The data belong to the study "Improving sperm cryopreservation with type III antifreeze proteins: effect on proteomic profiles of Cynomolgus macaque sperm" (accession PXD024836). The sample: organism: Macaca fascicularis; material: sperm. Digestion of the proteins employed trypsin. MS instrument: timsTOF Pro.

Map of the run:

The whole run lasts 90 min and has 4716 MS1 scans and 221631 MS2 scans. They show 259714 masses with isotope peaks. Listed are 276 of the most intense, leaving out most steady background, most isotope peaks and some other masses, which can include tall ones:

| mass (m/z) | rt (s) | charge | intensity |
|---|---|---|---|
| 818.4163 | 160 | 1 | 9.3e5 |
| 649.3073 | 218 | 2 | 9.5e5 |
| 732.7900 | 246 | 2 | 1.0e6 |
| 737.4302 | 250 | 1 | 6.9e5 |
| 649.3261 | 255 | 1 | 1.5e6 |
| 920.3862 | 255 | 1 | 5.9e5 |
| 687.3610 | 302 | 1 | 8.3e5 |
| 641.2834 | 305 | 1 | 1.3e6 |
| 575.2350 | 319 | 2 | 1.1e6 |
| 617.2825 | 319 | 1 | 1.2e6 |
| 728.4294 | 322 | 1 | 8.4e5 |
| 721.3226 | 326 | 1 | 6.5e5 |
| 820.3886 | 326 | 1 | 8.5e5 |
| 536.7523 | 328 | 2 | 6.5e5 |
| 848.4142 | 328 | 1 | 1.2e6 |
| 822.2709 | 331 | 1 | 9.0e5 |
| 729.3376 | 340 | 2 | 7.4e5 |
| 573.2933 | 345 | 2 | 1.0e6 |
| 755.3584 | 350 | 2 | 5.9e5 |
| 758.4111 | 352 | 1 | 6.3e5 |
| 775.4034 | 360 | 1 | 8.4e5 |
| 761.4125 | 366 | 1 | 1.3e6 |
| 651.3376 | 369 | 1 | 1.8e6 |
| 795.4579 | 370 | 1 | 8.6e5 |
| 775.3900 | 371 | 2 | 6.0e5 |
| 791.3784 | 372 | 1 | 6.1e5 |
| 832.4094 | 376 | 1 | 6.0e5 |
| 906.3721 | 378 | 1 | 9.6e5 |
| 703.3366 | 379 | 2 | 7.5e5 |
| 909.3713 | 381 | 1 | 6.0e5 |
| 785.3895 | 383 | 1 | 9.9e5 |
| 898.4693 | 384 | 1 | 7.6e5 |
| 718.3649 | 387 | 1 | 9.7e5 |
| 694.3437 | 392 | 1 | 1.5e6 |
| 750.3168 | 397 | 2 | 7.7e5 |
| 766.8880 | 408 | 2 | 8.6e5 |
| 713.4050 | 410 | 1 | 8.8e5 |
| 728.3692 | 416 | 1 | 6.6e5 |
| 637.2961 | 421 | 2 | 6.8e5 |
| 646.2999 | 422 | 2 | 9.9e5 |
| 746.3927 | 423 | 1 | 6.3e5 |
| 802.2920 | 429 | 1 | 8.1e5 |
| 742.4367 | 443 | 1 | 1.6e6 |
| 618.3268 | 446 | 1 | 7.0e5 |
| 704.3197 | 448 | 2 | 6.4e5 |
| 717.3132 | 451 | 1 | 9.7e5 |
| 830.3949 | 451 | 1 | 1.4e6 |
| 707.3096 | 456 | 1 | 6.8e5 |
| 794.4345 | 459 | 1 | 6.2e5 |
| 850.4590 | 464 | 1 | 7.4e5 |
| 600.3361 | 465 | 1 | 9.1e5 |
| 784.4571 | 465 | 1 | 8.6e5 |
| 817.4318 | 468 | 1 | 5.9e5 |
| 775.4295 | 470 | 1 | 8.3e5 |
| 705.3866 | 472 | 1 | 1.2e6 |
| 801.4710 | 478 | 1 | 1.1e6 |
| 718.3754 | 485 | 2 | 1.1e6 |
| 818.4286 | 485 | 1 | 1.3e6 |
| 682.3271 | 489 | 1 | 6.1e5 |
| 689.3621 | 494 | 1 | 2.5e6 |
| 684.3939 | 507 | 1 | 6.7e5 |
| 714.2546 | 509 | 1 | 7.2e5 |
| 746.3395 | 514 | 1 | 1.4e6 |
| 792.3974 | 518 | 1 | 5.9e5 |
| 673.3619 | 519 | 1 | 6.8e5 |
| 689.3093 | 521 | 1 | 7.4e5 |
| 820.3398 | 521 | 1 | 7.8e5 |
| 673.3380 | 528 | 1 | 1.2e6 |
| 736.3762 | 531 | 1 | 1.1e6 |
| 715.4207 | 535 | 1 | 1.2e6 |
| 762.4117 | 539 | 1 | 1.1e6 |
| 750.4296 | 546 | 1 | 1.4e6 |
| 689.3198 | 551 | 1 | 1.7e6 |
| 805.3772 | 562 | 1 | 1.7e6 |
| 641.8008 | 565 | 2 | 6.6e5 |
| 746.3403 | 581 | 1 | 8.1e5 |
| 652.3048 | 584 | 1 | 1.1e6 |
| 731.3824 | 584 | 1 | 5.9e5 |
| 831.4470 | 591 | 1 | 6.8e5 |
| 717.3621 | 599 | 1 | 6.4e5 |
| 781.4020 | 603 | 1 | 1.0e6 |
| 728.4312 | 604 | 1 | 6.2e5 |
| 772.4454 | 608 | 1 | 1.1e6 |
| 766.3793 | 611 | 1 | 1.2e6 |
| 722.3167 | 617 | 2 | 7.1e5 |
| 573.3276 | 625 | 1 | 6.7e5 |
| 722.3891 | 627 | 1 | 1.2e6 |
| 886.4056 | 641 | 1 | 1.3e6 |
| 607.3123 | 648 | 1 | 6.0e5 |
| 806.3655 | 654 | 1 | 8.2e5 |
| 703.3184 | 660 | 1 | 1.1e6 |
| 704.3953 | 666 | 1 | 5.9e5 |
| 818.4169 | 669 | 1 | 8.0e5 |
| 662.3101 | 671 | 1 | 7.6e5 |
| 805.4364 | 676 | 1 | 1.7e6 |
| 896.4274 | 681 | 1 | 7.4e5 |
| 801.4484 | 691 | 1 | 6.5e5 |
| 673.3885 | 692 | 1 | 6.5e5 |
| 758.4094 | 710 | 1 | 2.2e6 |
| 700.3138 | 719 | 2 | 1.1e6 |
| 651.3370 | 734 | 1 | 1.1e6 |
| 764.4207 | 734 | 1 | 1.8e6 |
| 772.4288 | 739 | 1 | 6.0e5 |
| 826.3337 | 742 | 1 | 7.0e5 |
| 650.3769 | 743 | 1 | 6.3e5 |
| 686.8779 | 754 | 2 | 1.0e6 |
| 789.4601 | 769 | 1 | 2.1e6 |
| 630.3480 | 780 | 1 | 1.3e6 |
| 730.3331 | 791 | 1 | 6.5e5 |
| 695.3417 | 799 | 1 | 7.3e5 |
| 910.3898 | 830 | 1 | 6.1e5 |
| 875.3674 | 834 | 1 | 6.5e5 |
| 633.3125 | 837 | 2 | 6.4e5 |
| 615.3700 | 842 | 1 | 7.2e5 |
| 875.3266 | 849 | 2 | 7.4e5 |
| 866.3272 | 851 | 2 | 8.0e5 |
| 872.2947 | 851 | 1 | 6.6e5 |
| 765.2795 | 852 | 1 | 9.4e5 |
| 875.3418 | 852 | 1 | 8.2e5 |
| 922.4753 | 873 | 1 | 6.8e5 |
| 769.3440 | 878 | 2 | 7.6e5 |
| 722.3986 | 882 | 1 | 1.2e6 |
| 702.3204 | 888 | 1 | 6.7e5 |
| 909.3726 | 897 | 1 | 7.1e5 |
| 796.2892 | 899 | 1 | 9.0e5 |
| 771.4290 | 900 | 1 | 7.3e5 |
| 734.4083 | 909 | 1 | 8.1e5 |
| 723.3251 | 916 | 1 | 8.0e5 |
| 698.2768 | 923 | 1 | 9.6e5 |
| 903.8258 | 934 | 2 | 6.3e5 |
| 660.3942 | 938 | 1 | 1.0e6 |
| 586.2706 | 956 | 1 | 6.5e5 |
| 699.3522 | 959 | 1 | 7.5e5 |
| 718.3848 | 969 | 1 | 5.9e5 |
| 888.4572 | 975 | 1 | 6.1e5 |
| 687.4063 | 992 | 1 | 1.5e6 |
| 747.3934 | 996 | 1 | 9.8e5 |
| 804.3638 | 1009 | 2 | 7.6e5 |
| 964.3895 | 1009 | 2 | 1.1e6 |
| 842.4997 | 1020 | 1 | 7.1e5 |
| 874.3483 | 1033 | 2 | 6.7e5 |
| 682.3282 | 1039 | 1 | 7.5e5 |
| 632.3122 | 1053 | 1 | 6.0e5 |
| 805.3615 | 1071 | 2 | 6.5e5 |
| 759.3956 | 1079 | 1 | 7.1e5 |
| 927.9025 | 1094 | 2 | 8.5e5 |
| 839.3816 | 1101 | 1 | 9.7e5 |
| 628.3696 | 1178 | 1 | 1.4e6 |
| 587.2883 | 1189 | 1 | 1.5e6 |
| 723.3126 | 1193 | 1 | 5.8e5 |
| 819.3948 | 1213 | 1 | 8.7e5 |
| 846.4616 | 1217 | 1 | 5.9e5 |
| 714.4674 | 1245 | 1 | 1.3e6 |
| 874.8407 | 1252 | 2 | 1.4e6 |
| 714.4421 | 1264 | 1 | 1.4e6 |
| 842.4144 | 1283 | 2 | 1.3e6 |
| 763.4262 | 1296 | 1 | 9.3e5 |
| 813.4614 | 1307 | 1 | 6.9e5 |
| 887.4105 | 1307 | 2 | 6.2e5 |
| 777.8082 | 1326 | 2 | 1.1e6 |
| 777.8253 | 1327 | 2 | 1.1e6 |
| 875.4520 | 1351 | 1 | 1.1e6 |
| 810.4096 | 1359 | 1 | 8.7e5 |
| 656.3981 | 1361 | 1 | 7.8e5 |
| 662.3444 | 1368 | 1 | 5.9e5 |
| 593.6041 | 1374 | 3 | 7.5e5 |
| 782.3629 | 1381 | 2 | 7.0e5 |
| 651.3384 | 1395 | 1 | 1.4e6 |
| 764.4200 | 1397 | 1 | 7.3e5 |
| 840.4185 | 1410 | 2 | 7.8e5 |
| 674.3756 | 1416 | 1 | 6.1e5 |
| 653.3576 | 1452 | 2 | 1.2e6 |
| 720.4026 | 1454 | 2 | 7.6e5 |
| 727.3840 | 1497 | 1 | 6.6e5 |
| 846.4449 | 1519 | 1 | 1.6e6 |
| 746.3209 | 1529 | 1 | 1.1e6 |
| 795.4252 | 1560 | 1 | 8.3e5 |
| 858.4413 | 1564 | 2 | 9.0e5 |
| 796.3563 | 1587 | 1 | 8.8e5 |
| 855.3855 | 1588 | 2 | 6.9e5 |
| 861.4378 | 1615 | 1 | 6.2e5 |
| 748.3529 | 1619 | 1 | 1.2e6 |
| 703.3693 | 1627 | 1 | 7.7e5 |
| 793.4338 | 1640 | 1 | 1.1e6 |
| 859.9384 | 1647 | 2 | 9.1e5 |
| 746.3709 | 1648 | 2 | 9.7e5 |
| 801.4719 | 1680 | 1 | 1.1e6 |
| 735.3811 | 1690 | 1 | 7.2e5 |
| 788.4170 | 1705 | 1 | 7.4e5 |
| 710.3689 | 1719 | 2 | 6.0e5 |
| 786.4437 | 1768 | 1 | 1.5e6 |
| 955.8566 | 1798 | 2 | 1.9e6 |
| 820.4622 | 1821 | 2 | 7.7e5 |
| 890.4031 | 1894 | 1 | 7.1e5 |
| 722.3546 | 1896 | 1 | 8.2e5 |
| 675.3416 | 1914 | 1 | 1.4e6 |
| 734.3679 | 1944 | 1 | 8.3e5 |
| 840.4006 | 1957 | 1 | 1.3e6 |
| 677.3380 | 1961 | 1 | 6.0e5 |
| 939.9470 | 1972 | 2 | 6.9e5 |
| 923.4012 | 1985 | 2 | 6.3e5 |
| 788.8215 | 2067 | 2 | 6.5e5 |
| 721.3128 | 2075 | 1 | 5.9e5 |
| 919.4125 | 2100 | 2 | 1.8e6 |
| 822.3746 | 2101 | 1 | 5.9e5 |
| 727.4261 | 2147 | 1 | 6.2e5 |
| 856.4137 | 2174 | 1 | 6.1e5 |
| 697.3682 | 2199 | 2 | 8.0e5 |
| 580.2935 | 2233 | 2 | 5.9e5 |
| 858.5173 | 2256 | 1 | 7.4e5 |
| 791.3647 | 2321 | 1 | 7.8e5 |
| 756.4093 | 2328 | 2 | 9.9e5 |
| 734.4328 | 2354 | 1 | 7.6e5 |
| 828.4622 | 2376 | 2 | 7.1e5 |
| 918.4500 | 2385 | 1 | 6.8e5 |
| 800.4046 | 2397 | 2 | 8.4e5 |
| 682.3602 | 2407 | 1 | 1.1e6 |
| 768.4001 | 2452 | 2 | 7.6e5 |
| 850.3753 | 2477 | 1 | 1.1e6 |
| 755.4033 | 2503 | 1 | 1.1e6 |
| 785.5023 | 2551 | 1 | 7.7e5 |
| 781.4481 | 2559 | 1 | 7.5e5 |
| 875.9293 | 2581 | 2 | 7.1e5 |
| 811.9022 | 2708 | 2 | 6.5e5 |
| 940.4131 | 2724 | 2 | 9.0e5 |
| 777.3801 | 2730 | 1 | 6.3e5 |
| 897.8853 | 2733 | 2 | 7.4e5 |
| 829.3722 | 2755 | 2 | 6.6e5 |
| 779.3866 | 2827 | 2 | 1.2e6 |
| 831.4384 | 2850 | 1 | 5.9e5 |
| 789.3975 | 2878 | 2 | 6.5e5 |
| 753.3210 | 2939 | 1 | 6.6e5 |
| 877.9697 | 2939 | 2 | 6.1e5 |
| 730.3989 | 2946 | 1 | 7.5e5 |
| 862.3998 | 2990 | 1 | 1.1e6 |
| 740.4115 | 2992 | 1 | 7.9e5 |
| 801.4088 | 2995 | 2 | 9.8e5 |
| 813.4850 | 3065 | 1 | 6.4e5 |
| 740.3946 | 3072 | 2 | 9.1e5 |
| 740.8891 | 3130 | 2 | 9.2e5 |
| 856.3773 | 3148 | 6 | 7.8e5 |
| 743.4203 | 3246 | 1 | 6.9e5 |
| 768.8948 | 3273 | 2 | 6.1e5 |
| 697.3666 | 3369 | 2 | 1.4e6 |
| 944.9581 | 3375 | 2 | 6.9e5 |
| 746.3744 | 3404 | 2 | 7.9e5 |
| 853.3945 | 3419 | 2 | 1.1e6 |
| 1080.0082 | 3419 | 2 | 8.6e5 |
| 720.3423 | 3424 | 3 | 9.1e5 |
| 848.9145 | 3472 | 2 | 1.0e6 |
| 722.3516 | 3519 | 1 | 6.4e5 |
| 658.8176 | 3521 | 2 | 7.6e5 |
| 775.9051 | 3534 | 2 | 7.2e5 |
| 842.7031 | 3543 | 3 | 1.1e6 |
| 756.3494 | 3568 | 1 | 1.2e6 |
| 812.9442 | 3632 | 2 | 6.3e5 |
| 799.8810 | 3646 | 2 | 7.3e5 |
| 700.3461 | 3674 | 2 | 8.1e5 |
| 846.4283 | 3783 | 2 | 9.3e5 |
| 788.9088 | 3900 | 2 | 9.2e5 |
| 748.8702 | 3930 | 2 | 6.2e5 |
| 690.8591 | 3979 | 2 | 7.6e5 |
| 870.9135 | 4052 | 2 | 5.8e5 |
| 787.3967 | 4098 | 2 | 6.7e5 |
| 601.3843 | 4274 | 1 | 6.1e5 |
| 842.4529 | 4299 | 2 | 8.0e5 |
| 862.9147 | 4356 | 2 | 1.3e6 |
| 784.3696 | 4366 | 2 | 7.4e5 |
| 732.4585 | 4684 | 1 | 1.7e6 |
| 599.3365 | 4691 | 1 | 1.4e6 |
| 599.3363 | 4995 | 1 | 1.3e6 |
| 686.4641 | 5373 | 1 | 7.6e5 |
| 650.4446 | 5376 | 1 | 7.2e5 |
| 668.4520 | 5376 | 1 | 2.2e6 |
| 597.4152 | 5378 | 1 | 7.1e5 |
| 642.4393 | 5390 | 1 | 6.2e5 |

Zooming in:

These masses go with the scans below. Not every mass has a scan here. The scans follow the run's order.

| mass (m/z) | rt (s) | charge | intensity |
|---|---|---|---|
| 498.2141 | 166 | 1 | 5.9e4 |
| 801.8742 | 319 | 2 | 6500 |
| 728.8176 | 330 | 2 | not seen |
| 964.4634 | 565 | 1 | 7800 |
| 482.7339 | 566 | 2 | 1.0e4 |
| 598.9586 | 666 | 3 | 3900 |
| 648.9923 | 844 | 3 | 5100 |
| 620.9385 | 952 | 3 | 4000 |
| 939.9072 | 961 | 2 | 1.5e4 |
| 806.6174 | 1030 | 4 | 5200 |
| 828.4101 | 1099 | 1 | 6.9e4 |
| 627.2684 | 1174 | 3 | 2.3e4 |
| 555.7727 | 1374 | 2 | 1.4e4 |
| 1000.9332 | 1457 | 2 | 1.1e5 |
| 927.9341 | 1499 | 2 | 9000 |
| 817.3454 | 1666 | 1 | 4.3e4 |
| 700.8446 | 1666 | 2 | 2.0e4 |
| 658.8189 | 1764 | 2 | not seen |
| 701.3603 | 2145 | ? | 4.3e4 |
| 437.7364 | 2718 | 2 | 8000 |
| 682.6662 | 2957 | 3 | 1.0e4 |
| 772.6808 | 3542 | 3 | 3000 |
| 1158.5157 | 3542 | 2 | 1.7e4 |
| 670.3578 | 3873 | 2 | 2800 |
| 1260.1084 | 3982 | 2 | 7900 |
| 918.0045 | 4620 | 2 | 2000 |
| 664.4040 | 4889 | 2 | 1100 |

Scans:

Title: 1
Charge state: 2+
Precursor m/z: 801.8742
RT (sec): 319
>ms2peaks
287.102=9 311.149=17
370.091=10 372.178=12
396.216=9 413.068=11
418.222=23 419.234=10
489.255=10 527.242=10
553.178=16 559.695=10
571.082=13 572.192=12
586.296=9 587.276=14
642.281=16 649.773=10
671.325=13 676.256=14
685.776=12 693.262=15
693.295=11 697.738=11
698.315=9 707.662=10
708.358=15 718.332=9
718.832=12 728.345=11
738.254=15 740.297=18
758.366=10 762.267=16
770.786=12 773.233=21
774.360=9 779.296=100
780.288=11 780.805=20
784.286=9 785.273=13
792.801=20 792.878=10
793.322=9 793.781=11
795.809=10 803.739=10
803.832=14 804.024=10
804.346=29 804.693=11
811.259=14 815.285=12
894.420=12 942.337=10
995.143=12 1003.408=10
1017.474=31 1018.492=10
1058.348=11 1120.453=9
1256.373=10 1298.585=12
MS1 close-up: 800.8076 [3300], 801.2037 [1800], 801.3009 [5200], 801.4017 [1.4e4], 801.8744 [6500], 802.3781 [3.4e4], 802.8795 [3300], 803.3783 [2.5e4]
What it could be:
- PASDSKPGSSEAAPSSK - 60%
Annotated peaks: 418.222 = y(4); 671.325 = y(7)-18; 758.366 = y(8)-18; 792.878 = p-18(2+); 1017.474 = y(11)

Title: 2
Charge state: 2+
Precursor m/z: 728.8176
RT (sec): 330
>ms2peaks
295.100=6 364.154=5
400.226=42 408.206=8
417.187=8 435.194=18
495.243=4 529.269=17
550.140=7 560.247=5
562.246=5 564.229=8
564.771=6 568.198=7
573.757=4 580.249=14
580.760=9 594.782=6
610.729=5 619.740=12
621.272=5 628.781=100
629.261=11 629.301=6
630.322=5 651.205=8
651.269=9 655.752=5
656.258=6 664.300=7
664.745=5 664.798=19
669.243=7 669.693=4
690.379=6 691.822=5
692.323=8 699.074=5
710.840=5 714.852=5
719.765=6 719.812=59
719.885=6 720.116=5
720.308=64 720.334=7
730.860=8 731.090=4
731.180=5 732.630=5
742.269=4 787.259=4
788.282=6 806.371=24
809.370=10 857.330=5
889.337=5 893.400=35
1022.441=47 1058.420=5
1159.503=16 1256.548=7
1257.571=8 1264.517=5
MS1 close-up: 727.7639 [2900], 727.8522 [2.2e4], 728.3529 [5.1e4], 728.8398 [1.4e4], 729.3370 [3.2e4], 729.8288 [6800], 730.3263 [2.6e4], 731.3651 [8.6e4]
What it could be:
- EAPHESNYEPQR - 99%
Annotated peaks: 400.226 = y(3); 417.187 = b(4)-18; 435.194 = b(4); 529.269 = y(4); 564.229 = b(5); 580.249 = y(9)(2+); 628.781 = y(10)(2+); 651.269 = b(6); 664.300 = y(11)(2+); 692.323 = y(5); 719.812 = p-18(2+); 720.308 = p-17(2+); 806.371 = y(6); 893.400 = y(7); 1022.441 = y(8); 1159.503 = y(9); 1256.548 = y(10); 1264.517 = b(11)-18

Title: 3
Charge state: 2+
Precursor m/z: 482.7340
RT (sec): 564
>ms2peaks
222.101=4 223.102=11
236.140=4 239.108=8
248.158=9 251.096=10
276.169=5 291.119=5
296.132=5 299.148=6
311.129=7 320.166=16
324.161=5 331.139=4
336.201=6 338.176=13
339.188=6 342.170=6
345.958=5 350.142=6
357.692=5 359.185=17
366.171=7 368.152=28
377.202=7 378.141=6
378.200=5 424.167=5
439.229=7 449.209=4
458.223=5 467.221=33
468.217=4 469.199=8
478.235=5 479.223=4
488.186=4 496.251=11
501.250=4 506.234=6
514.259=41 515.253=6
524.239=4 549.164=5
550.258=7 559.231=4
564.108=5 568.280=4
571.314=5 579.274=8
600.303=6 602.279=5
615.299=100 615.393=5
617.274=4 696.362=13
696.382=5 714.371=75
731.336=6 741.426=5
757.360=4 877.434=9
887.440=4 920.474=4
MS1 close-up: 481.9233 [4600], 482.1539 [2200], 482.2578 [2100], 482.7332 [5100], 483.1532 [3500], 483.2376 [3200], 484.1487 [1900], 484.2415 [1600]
What it could be:
- SYVTHETK - 99%
Annotated peaks: 223.102 = a(2); 248.158 = y(2); 251.096 = b(2); 299.148 = y(5)-18(2+); 350.142 = THE-18 internal; 357.692 = y(6)(2+); 359.185 = y(3)-18; 368.152 = THE internal; 377.202 = y(3); 439.229 = y(7)(2+); 467.221 = VTHE internal; 469.199 = THET internal; 496.251 = y(4)-18; 514.259 = y(4); 615.299 = y(5); 696.362 = y(6)-18; 714.371 = y(6); 877.434 = y(7)

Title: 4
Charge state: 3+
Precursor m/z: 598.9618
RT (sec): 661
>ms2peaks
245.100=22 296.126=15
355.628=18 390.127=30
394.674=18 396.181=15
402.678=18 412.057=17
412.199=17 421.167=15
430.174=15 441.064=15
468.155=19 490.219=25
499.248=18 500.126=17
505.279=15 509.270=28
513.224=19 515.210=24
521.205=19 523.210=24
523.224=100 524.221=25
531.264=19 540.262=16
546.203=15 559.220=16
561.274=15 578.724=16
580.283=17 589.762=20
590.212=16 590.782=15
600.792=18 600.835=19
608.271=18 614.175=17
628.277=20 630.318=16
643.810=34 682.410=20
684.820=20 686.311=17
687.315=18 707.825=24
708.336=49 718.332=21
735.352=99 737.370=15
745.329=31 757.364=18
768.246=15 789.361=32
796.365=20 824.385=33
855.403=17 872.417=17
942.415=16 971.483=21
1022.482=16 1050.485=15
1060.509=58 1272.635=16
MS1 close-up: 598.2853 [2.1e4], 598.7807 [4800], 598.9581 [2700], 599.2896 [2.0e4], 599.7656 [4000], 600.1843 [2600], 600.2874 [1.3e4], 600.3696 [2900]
What it could be:
- HGAGAEISTVHPEQYAK - 99%
Annotated peaks: 421.167 = EQY internal; 509.270 = y(4); 523.224 = b(6); 580.283 = y(10)(2+); 643.810 = b(13)(2+); 707.825 = b(14)(2+); 718.332 = y(6)-17; 735.352 = y(6); 789.361 = b(15)(2+); 824.385 = b(9); 855.403 = y(7)-17; 872.417 = y(7); 971.483 = y(8); 1060.509 = b(11); 1272.635 = y(11)

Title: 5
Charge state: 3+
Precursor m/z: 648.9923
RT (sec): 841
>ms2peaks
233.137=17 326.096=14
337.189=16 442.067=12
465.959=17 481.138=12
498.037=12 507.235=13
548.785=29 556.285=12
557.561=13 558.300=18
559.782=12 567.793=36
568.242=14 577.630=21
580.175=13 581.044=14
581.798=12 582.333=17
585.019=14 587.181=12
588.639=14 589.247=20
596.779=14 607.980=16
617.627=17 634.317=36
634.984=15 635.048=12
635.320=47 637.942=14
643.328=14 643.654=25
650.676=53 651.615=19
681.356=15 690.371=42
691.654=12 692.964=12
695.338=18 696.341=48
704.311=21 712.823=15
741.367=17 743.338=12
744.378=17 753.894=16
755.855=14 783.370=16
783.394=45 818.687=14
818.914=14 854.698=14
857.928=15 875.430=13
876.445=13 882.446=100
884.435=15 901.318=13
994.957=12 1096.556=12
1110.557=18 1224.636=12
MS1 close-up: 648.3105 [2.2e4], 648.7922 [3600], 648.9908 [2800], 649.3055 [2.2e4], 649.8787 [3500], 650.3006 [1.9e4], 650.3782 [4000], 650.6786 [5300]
What it could be: unknown

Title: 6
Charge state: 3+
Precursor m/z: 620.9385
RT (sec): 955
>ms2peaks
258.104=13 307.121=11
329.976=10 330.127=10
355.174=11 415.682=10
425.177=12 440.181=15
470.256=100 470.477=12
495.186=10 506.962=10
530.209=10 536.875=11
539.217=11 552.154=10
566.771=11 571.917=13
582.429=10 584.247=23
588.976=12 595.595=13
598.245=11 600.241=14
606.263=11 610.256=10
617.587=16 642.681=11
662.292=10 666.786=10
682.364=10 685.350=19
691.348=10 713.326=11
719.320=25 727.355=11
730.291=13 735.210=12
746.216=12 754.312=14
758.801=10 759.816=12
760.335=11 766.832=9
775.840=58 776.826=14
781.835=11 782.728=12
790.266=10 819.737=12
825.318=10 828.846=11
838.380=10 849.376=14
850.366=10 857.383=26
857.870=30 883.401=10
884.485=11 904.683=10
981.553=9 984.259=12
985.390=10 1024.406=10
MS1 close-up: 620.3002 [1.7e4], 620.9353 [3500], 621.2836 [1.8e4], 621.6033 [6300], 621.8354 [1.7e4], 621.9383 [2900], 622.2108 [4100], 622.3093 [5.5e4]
What it could be: unidentified

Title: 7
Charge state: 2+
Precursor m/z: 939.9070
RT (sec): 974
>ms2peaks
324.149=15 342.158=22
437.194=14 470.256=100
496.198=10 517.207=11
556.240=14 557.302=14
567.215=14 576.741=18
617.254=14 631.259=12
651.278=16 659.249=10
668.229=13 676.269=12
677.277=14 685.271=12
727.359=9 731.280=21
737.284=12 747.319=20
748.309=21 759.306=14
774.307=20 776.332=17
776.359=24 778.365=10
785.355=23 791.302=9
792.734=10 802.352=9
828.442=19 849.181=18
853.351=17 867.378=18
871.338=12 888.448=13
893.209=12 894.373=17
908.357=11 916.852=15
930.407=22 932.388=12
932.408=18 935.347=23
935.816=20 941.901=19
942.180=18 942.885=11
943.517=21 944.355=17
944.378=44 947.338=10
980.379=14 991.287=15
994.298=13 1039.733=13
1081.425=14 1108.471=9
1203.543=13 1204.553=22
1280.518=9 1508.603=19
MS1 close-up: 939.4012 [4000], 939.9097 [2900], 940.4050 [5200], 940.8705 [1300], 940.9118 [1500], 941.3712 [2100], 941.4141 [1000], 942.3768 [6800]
What it could be:
- FYNNHAFEEQEPPEK - 99%
Annotated peaks: 470.256 = y(4); 576.741 = b(9)(2+); 659.249 = b(5)-17; 676.269 = b(5); 727.359 = y(6); 747.319 = b(6); 776.332 = y(13)-17(2+); 802.352 = b(13)(2+); 894.373 = b(7); 1203.543 = y(10); 1280.518 = b(10)

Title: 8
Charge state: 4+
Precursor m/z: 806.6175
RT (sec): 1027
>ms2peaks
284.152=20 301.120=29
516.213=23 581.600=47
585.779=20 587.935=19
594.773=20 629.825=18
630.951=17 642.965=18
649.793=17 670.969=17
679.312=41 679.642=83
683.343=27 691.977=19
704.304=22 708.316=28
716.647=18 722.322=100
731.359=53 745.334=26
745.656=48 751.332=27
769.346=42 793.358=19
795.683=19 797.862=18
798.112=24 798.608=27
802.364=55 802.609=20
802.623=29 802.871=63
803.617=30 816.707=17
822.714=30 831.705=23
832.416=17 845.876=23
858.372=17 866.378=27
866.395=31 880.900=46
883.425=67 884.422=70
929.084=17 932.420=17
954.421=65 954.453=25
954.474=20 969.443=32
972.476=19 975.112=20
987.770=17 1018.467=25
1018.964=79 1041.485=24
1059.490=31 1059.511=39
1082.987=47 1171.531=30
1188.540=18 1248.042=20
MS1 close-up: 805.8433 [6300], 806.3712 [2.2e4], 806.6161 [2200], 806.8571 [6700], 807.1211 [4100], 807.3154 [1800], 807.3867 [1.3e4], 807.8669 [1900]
What it could be:
- YHSQSTQVQAHPHSTAFQESAS(-h2o)TPETWAK - 35%
Annotated peaks: 516.213 = b(4); 585.779 = y(11)-18(2+); 594.773 = y(11)(2+); 649.793 = y(12)-18(2+); 679.312 = b(18)(3+); 679.642 = b(18)(3+) M+1; 704.304 = b(6); 722.322 = b(19)(3+); 731.359 = y(6); 751.332 = b(20)(3+); 802.364 = p-17(4+); 802.609 = p-17(4+) M+1; 831.705 = b(23)(3+); 832.416 = y(7); 880.900 = b(16)(2+); 883.425 = y(8)-18; 884.422 = y(8)-17; 954.453 = b(17)(2+); 954.474 = y(9)-18; 972.476 = y(9); 975.112 = y(27)(3+); 1018.467 = b(18)(2+); 1041.485 = b(9)-18; 1059.490 = b(9); 1059.511 = y(10); 1082.987 = b(19)(2+); 1171.531 = y(11)-17; 1188.540 = y(11)

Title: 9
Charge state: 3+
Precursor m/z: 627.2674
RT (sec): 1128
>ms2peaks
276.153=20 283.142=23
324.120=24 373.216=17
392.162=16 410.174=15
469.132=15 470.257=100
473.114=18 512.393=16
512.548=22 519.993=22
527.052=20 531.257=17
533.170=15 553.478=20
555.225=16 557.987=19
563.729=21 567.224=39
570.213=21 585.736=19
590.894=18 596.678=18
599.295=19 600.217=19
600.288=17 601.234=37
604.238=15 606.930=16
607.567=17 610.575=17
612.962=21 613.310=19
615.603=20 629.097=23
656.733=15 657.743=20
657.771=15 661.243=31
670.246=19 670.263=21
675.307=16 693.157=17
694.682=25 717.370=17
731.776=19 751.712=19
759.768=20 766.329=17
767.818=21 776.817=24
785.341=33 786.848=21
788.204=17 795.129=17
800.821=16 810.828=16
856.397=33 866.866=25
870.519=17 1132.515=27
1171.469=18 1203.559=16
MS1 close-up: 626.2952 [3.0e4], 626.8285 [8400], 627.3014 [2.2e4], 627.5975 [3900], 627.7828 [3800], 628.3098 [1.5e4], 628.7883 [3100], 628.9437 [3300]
What it could be:
- FYN(deam)NHAFEEQEPPEK - 50%
- FYNN(deam)HAFEEQEPPEK - 45%
The site of the modification is ambiguous.
Annotated peaks for the leading candidate: 276.153 = y(2); 283.142 = a(2); 470.257 = y(4); 599.295 = y(5); 776.817 = y(13)-17(2+); 785.341 = y(13)(2+); 856.397 = y(7); 866.866 = y(14)(2+); 1132.515 = y(9); 1203.559 = y(10)

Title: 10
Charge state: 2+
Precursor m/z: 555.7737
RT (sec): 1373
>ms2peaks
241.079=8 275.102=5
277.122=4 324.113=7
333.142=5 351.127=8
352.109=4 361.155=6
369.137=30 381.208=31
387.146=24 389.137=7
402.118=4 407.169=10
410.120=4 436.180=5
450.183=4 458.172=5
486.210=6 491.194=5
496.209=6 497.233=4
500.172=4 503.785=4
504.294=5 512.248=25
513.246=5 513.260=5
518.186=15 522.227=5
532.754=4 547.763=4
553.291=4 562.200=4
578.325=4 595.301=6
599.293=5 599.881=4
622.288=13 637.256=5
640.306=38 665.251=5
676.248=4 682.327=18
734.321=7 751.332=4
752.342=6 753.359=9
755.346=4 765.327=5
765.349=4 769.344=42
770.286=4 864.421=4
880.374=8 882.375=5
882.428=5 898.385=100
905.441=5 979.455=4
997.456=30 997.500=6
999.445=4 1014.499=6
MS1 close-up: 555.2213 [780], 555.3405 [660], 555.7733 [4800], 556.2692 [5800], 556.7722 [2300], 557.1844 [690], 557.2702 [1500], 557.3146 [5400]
What it could be:
- LVEEQMFSK - 99%
Annotated peaks: 369.137 = EEQ-18 internal; 381.208 = y(3); 387.146 = EEQ internal; 407.169 = QMF internal; 486.210 = VEEQ internal; 512.248 = y(4); 518.186 = EEQM internal; 599.293 = b(5); 622.288 = y(5)-18; 640.306 = y(5); 751.332 = y(6)-18; 769.344 = y(6); 880.374 = y(7)-18; 898.385 = y(7); 979.455 = y(8)-18; 997.456 = y(8)

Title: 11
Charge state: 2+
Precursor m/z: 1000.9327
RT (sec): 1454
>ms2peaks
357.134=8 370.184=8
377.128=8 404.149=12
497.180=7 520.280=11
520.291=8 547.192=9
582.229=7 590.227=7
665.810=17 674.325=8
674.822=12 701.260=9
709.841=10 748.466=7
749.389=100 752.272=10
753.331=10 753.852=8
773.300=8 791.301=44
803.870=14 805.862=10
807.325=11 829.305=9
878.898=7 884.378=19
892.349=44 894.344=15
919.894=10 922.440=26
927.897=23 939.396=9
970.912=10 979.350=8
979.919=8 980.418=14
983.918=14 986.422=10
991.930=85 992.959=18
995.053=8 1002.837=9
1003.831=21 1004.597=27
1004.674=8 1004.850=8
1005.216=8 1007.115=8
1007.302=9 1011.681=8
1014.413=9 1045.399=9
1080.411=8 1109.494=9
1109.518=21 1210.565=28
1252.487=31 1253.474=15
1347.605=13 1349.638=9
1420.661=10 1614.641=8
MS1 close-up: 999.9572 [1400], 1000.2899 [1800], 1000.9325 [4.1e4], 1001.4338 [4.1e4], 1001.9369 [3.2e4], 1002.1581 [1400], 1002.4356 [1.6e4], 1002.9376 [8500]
What it could be:
- FSC(cam)TSAHTSTGDGTAMITR - 90%
Annotated peaks: 377.128 = b(3)-18; 520.291 = y(4); 665.810 = y(13)-17(2+); 674.325 = y(13)(2+); 674.822 = y(13)(2+) M+1; 709.841 = y(14)(2+); 749.389 = y(7); 773.300 = b(7)-18; 791.301 = b(7); 803.870 = y(16)(2+); 892.349 = b(8); 991.930 = p-18(2+); 1109.518 = y(11); 1210.565 = y(12); 1252.487 = b(12); 1347.605 = y(13)

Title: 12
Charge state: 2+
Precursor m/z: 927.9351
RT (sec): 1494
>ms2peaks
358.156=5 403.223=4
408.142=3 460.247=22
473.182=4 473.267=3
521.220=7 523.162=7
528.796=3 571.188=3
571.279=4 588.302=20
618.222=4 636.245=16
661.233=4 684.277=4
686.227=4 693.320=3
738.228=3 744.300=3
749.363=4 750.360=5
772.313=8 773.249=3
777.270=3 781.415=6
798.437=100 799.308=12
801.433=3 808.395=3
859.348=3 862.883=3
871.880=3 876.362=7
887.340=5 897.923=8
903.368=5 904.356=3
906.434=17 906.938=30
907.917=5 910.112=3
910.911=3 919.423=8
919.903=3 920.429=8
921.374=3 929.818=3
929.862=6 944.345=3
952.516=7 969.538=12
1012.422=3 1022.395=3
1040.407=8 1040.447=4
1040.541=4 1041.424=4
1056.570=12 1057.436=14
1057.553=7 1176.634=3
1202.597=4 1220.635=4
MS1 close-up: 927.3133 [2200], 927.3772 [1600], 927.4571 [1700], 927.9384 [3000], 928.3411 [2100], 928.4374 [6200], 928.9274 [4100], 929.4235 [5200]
What it could be:
- IDEYDYSK(carb)PIQGQQK - 90%
Annotated peaks: 358.156 = b(3); 403.223 = y(3); 460.247 = y(4); 521.220 = b(4); 523.162 = DEYD internal; 571.279 = y(5)-17; 588.302 = y(5); 636.245 = b(5); 749.363 = y(12)(2+); 781.415 = y(7)-17; 798.437 = y(7); 799.308 = b(6); 862.883 = y(14)-17(2+); 919.423 = p-17(2+); 952.516 = y(8)-17; 969.538 = y(8); 1040.407 = b(8)-17; 1056.570 = y(9); 1057.436 = b(8); 1202.597 = y(10)-17

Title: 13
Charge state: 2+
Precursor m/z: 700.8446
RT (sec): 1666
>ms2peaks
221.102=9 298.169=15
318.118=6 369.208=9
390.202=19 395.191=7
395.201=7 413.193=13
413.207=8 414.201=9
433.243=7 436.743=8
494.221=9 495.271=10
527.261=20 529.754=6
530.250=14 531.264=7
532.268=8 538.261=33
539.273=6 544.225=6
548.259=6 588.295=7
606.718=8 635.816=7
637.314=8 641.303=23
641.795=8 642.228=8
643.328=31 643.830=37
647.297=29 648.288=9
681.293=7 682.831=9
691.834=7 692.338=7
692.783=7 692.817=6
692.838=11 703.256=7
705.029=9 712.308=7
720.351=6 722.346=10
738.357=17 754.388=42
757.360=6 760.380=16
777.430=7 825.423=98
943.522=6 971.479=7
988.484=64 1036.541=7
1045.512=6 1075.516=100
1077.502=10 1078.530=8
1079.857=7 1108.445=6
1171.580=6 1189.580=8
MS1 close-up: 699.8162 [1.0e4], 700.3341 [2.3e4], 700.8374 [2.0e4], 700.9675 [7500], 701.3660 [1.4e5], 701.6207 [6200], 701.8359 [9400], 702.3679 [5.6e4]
What it could be:
- DPISYALNHTNR - 99%
Annotated peaks: 298.169 = a(3); 390.202 = y(3); 395.191 = b(4)-18; 527.261 = y(4); 532.268 = PISYA internal; 538.261 = y(9)(2+); 641.303 = y(5); 643.328 = y(11)(2+); 643.830 = y(11)(2+) M+1; 647.297 = b(6); 691.834 = p-18(2+); 692.338 = p-18(2+) M+1; 692.838 = p-18(2+) M+2; 754.388 = y(6); 760.380 = b(7); 825.423 = y(7); 988.484 = y(8); 1075.516 = y(9); 1171.580 = y(10)-17

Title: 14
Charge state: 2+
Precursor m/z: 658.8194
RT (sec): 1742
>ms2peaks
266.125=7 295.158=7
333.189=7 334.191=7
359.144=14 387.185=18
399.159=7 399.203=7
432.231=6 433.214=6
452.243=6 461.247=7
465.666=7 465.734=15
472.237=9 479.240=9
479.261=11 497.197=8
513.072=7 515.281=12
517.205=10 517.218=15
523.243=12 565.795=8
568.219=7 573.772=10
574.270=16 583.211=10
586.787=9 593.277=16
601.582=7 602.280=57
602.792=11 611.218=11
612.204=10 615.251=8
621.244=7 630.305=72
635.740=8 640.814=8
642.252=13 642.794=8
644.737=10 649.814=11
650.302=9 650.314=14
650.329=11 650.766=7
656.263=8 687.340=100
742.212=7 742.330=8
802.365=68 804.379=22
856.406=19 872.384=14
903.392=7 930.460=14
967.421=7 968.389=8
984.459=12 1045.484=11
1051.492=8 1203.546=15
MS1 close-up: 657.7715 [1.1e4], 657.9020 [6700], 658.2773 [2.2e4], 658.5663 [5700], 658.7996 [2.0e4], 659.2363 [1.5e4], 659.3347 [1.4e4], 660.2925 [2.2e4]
What it could be:
- IGTDKDPEQWK - 99%
Annotated peaks: 333.189 = y(2); 387.185 = b(4); 461.247 = y(3); 465.734 = y(7)(2+); 515.281 = b(5); 523.243 = y(8)(2+); 573.772 = y(9)(2+); 593.277 = y(10)-18(2+); 602.280 = y(10)(2+); 630.305 = b(6); 649.814 = p-18(2+); 650.314 = p-17(2+); 687.340 = y(5); 802.365 = y(6); 856.406 = b(8); 930.460 = y(7); 967.421 = b(9)-17; 984.459 = b(9); 1045.484 = y(8); 1203.546 = y(10)

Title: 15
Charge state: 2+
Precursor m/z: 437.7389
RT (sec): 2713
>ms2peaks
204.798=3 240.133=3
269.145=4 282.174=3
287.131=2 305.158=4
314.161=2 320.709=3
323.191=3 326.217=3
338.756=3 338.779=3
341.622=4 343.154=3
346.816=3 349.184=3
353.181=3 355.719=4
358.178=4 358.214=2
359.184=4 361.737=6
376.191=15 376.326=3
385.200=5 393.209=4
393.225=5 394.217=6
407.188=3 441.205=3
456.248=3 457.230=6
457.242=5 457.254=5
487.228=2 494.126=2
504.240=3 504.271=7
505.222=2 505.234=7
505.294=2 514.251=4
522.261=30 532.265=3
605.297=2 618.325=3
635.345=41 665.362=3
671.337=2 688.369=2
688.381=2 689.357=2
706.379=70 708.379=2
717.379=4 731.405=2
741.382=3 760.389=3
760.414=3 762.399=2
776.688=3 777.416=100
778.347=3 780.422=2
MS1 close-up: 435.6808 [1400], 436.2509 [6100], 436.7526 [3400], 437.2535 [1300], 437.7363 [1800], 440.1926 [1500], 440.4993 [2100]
What it could be:
- PAALEAFR - 99%
Annotated peaks: 240.133 = b(3); 305.158 = y(2)-17; 376.191 = y(3)-17; 393.225 = y(3); 505.234 = y(4)-17; 522.261 = y(4); 618.325 = y(5)-17; 635.345 = y(5); 688.369 = y(6)-18; 689.357 = y(6)-17; 706.379 = y(6); 760.389 = y(7)-17; 777.416 = y(7)

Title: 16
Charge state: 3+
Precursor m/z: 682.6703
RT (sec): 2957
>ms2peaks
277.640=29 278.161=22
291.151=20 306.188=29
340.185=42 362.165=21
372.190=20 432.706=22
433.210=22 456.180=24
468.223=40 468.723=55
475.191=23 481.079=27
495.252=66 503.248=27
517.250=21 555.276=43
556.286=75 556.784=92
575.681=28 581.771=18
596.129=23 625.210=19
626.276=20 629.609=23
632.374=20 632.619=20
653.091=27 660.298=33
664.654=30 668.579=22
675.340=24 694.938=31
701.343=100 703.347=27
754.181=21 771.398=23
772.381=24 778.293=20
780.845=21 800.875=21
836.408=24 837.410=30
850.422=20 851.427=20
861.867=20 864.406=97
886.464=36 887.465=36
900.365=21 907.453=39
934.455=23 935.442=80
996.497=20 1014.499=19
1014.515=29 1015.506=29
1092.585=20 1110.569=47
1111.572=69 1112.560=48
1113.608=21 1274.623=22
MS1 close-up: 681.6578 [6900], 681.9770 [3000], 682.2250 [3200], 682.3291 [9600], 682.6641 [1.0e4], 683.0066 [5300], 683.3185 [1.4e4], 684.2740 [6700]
What it could be: none found

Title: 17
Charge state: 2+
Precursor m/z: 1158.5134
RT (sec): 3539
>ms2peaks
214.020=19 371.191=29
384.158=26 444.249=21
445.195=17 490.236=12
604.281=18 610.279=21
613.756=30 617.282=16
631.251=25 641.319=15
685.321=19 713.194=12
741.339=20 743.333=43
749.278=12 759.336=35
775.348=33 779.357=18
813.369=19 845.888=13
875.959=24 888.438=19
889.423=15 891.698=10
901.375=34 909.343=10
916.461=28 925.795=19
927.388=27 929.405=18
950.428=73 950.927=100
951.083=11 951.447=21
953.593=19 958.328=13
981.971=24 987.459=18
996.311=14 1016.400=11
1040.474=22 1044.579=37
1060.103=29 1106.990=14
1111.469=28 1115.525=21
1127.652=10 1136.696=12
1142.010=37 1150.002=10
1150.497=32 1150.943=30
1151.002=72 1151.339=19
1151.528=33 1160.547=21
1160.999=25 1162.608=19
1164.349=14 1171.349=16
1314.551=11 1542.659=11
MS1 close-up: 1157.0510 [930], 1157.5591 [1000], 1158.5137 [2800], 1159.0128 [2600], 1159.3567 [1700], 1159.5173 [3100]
What it could be:
- SITDPNFINNC(cam)LDAHNEWR - 90%
Annotated peaks: 490.236 = y(3); 604.281 = y(4); 610.279 = b(6)-18; 741.339 = y(5); 775.348 = b(7); 888.438 = b(8); 927.388 = y(7); 950.428 = y(15)(2+); 950.927 = y(15)(2+) M+1; 1040.474 = y(8); 1150.002 = p-17(2+); 1314.551 = y(10)

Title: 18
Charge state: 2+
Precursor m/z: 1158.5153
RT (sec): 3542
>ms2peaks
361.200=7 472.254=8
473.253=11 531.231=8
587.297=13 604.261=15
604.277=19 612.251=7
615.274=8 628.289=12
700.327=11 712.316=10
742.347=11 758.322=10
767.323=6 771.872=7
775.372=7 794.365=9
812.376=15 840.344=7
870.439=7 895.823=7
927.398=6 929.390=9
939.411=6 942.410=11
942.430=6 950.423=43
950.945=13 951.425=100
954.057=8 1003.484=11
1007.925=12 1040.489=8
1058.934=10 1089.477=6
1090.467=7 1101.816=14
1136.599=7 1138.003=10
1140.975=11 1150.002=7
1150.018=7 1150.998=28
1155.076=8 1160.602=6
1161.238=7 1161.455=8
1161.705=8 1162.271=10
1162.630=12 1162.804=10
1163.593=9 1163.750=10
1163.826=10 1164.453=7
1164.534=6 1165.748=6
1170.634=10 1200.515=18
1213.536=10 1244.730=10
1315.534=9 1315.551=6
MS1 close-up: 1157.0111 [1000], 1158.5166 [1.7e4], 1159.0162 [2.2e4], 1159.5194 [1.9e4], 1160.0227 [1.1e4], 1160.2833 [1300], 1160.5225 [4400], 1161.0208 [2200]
Same precursor as scan 17 and at about the same time. Recurring here: that scan's y(4), y(7), y(8) and y(15)(2+).
What it could be:
- SITDPNFINNC(cam)LDAHNEWR - 99%
Annotated peaks: 361.200 = y(2); 472.254 = PNFI internal; 604.277 = y(4); 628.289 = b(6); 758.322 = b(7)-17; 775.372 = b(7); 794.365 = y(6)-18; 812.376 = y(6); 870.439 = b(8)-18; 927.398 = y(7); 950.423 = y(15)(2+); 1007.925 = y(16)(2+); 1040.489 = y(8); 1150.018 = p-17(2+); 1200.515 = y(9)

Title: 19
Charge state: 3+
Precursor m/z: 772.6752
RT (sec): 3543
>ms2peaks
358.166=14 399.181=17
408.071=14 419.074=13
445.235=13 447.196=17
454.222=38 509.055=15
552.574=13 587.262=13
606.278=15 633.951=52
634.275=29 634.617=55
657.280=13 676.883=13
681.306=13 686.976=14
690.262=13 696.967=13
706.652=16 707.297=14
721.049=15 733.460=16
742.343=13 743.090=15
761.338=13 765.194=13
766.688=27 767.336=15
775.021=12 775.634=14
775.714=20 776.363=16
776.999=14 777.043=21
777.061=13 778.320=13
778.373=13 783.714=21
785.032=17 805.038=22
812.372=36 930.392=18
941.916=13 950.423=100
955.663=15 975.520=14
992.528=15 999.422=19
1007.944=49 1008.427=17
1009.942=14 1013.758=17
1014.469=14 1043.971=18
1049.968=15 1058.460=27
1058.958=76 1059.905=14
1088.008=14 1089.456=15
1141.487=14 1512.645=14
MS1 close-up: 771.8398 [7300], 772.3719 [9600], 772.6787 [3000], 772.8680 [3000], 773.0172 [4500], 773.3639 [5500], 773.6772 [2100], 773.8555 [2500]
Same neutral mass as scan 18, in a different charge state and at about the same time. Shared peaks include scan 18's y(6), y(15)(2+) and y(16)(2+).
What it could be:
- SITDPNFINNC(cam)LDAHNEWR - 60%
Annotated peaks: 399.181 = b(4)-18; 587.262 = y(4)-17; 766.688 = p-18(3+); 812.372 = y(6); 941.916 = y(15)-17(2+); 950.423 = y(15)(2+); 999.422 = y(16)-17(2+); 1007.944 = y(16)(2+); 1049.968 = y(17)-17(2+); 1058.460 = y(17)(2+)

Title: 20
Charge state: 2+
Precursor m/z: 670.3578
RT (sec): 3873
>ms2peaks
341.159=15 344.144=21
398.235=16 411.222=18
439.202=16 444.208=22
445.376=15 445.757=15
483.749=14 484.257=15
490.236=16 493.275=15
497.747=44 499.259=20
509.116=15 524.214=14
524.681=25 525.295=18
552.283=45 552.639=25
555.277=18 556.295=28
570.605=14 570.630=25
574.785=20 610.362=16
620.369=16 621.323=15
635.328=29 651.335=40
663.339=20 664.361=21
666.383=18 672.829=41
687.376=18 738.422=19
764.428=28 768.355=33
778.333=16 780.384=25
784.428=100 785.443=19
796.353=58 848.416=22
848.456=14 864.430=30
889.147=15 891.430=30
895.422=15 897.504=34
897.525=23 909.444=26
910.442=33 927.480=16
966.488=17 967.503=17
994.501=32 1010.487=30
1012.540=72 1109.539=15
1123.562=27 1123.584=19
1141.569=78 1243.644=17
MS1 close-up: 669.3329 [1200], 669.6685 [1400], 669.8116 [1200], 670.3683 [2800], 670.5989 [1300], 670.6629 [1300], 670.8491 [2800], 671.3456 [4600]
What it could be:
- VVEDLPHGFLTL - 99%
Annotated peaks: 344.144 = VED internal; 439.202 = PHGF internal; 497.747 = b(9)(2+); 556.295 = b(5); 635.328 = b(6)-18; 687.376 = y(6); 784.428 = y(7); 897.525 = y(8); 994.501 = b(9); 1012.540 = y(9); 1123.584 = y(10)-18; 1141.569 = y(10)

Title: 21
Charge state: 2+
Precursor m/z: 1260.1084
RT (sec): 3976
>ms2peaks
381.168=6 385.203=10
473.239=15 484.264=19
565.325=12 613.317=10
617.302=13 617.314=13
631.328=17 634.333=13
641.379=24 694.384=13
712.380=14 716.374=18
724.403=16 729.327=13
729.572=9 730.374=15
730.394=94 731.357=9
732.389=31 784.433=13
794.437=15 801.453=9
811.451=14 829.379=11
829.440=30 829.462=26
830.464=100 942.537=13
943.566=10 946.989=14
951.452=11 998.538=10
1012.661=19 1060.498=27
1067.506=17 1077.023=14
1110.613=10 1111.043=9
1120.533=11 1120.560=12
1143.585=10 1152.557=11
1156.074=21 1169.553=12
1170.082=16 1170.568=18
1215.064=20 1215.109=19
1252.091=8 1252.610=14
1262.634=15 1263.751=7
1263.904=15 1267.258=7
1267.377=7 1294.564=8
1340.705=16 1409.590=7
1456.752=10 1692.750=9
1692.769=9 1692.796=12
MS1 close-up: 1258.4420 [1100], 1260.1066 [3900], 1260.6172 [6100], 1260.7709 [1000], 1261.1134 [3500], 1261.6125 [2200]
What it could be:
- IVSTTEVVPALDDLNSHVTC(cam)SVY - 90%
Annotated peaks: 613.317 = b(6)-18; 631.328 = b(6); 712.380 = b(7)-18; 730.394 = b(7); 811.451 = b(8)-18; 829.462 = b(8); 1111.043 = b(21)-18(2+); 1294.564 = y(11); 1409.590 = y(12)

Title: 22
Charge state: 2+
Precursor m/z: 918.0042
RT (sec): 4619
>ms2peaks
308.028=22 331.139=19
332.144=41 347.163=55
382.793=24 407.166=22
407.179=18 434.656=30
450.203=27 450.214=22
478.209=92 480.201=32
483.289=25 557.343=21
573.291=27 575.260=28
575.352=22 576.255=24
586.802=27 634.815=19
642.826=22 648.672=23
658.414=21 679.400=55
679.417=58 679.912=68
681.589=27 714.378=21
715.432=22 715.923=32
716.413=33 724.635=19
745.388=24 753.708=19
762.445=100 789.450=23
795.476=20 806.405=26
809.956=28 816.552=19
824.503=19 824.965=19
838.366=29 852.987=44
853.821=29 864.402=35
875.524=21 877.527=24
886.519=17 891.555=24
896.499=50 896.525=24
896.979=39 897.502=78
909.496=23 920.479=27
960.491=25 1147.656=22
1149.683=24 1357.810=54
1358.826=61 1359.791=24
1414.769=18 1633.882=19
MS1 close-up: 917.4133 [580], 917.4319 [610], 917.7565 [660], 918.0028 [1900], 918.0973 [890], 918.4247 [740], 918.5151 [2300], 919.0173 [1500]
What it could be:
- MAFGAPLTK(carb)LQVIQFK - 40%
Annotated peaks: 332.144 = b(3)-18; 450.214 = a(5); 478.209 = b(5); 483.289 = PLTK(carb) internal; 575.260 = b(6); 679.417 = y(11)(2+); 762.445 = y(6); 875.524 = y(7); 909.496 = p-17(2+); 960.491 = b(9); 1357.810 = y(11)

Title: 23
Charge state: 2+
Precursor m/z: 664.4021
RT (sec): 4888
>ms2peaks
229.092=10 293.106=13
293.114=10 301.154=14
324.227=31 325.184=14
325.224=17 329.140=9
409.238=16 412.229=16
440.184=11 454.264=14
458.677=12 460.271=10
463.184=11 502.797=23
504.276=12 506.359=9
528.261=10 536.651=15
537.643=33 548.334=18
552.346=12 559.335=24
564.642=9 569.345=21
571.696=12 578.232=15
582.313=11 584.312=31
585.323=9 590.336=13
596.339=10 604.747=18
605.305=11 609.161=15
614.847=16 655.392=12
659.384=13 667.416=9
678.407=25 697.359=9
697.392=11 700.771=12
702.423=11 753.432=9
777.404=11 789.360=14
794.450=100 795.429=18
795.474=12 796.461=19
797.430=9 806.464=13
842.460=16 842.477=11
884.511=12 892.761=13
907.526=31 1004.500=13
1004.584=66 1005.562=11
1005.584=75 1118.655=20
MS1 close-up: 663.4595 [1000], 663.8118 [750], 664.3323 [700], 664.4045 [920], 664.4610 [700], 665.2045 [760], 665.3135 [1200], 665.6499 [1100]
What it could be:
- LPLPLPLFVYR - 99%
Annotated peaks: 324.227 = b(3); 454.264 = y(7)(2+); 502.797 = y(8)(2+); 559.335 = y(9)(2+); 584.312 = y(4); 655.392 = p-18(2+); 697.392 = y(5); 794.450 = y(6); 907.526 = y(7); 1004.584 = y(8); 1005.584 = y(8) M+1

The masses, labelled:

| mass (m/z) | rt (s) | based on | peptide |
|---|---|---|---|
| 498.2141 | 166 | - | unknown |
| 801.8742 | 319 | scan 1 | PASDSKPGSSEAAPSSK (uncertain) |
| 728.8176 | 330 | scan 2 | EAPHESNYEPQR |
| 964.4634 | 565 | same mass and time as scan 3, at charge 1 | SYVTHETK |
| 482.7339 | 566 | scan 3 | SYVTHETK |
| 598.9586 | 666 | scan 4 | HGAGAEISTVHPEQYAK |
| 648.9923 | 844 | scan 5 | unknown |
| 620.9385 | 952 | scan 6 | unknown |
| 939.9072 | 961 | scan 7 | FYNNHAFEEQEPPEK |
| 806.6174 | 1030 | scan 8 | YHSQSTQVQAHPHSTAFQESAS(-h2o)TPETWAK (only a guess) |
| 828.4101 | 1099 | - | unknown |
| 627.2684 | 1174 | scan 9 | FYN(deam)NHAFEEQEPPEK (site uncertain) |
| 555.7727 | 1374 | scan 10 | LVEEQMFSK |
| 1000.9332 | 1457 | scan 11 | FSC(cam)TSAHTSTGDGTAMITR |
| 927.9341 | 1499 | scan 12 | IDEYDYSK(carb)PIQGQQK |
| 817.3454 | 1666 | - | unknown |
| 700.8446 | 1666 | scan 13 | DPISYALNHTNR |
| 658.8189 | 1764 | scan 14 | IGTDKDPEQWK |
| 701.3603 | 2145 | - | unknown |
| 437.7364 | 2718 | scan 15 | PAALEAFR |
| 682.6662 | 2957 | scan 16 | unknown |
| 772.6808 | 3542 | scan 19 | SITDPNFINNC(cam)LDAHNEWR (uncertain) |
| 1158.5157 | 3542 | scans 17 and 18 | SITDPNFINNC(cam)LDAHNEWR |
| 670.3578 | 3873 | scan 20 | VVEDLPHGFLTL |
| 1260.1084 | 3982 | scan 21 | IVSTTEVVPALDDLNSHVTC(cam)SVY |
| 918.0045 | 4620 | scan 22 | MAFGAPLTK(carb)LQVIQFK (only a guess) |
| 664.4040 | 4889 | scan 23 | LPLPLPLFVYR |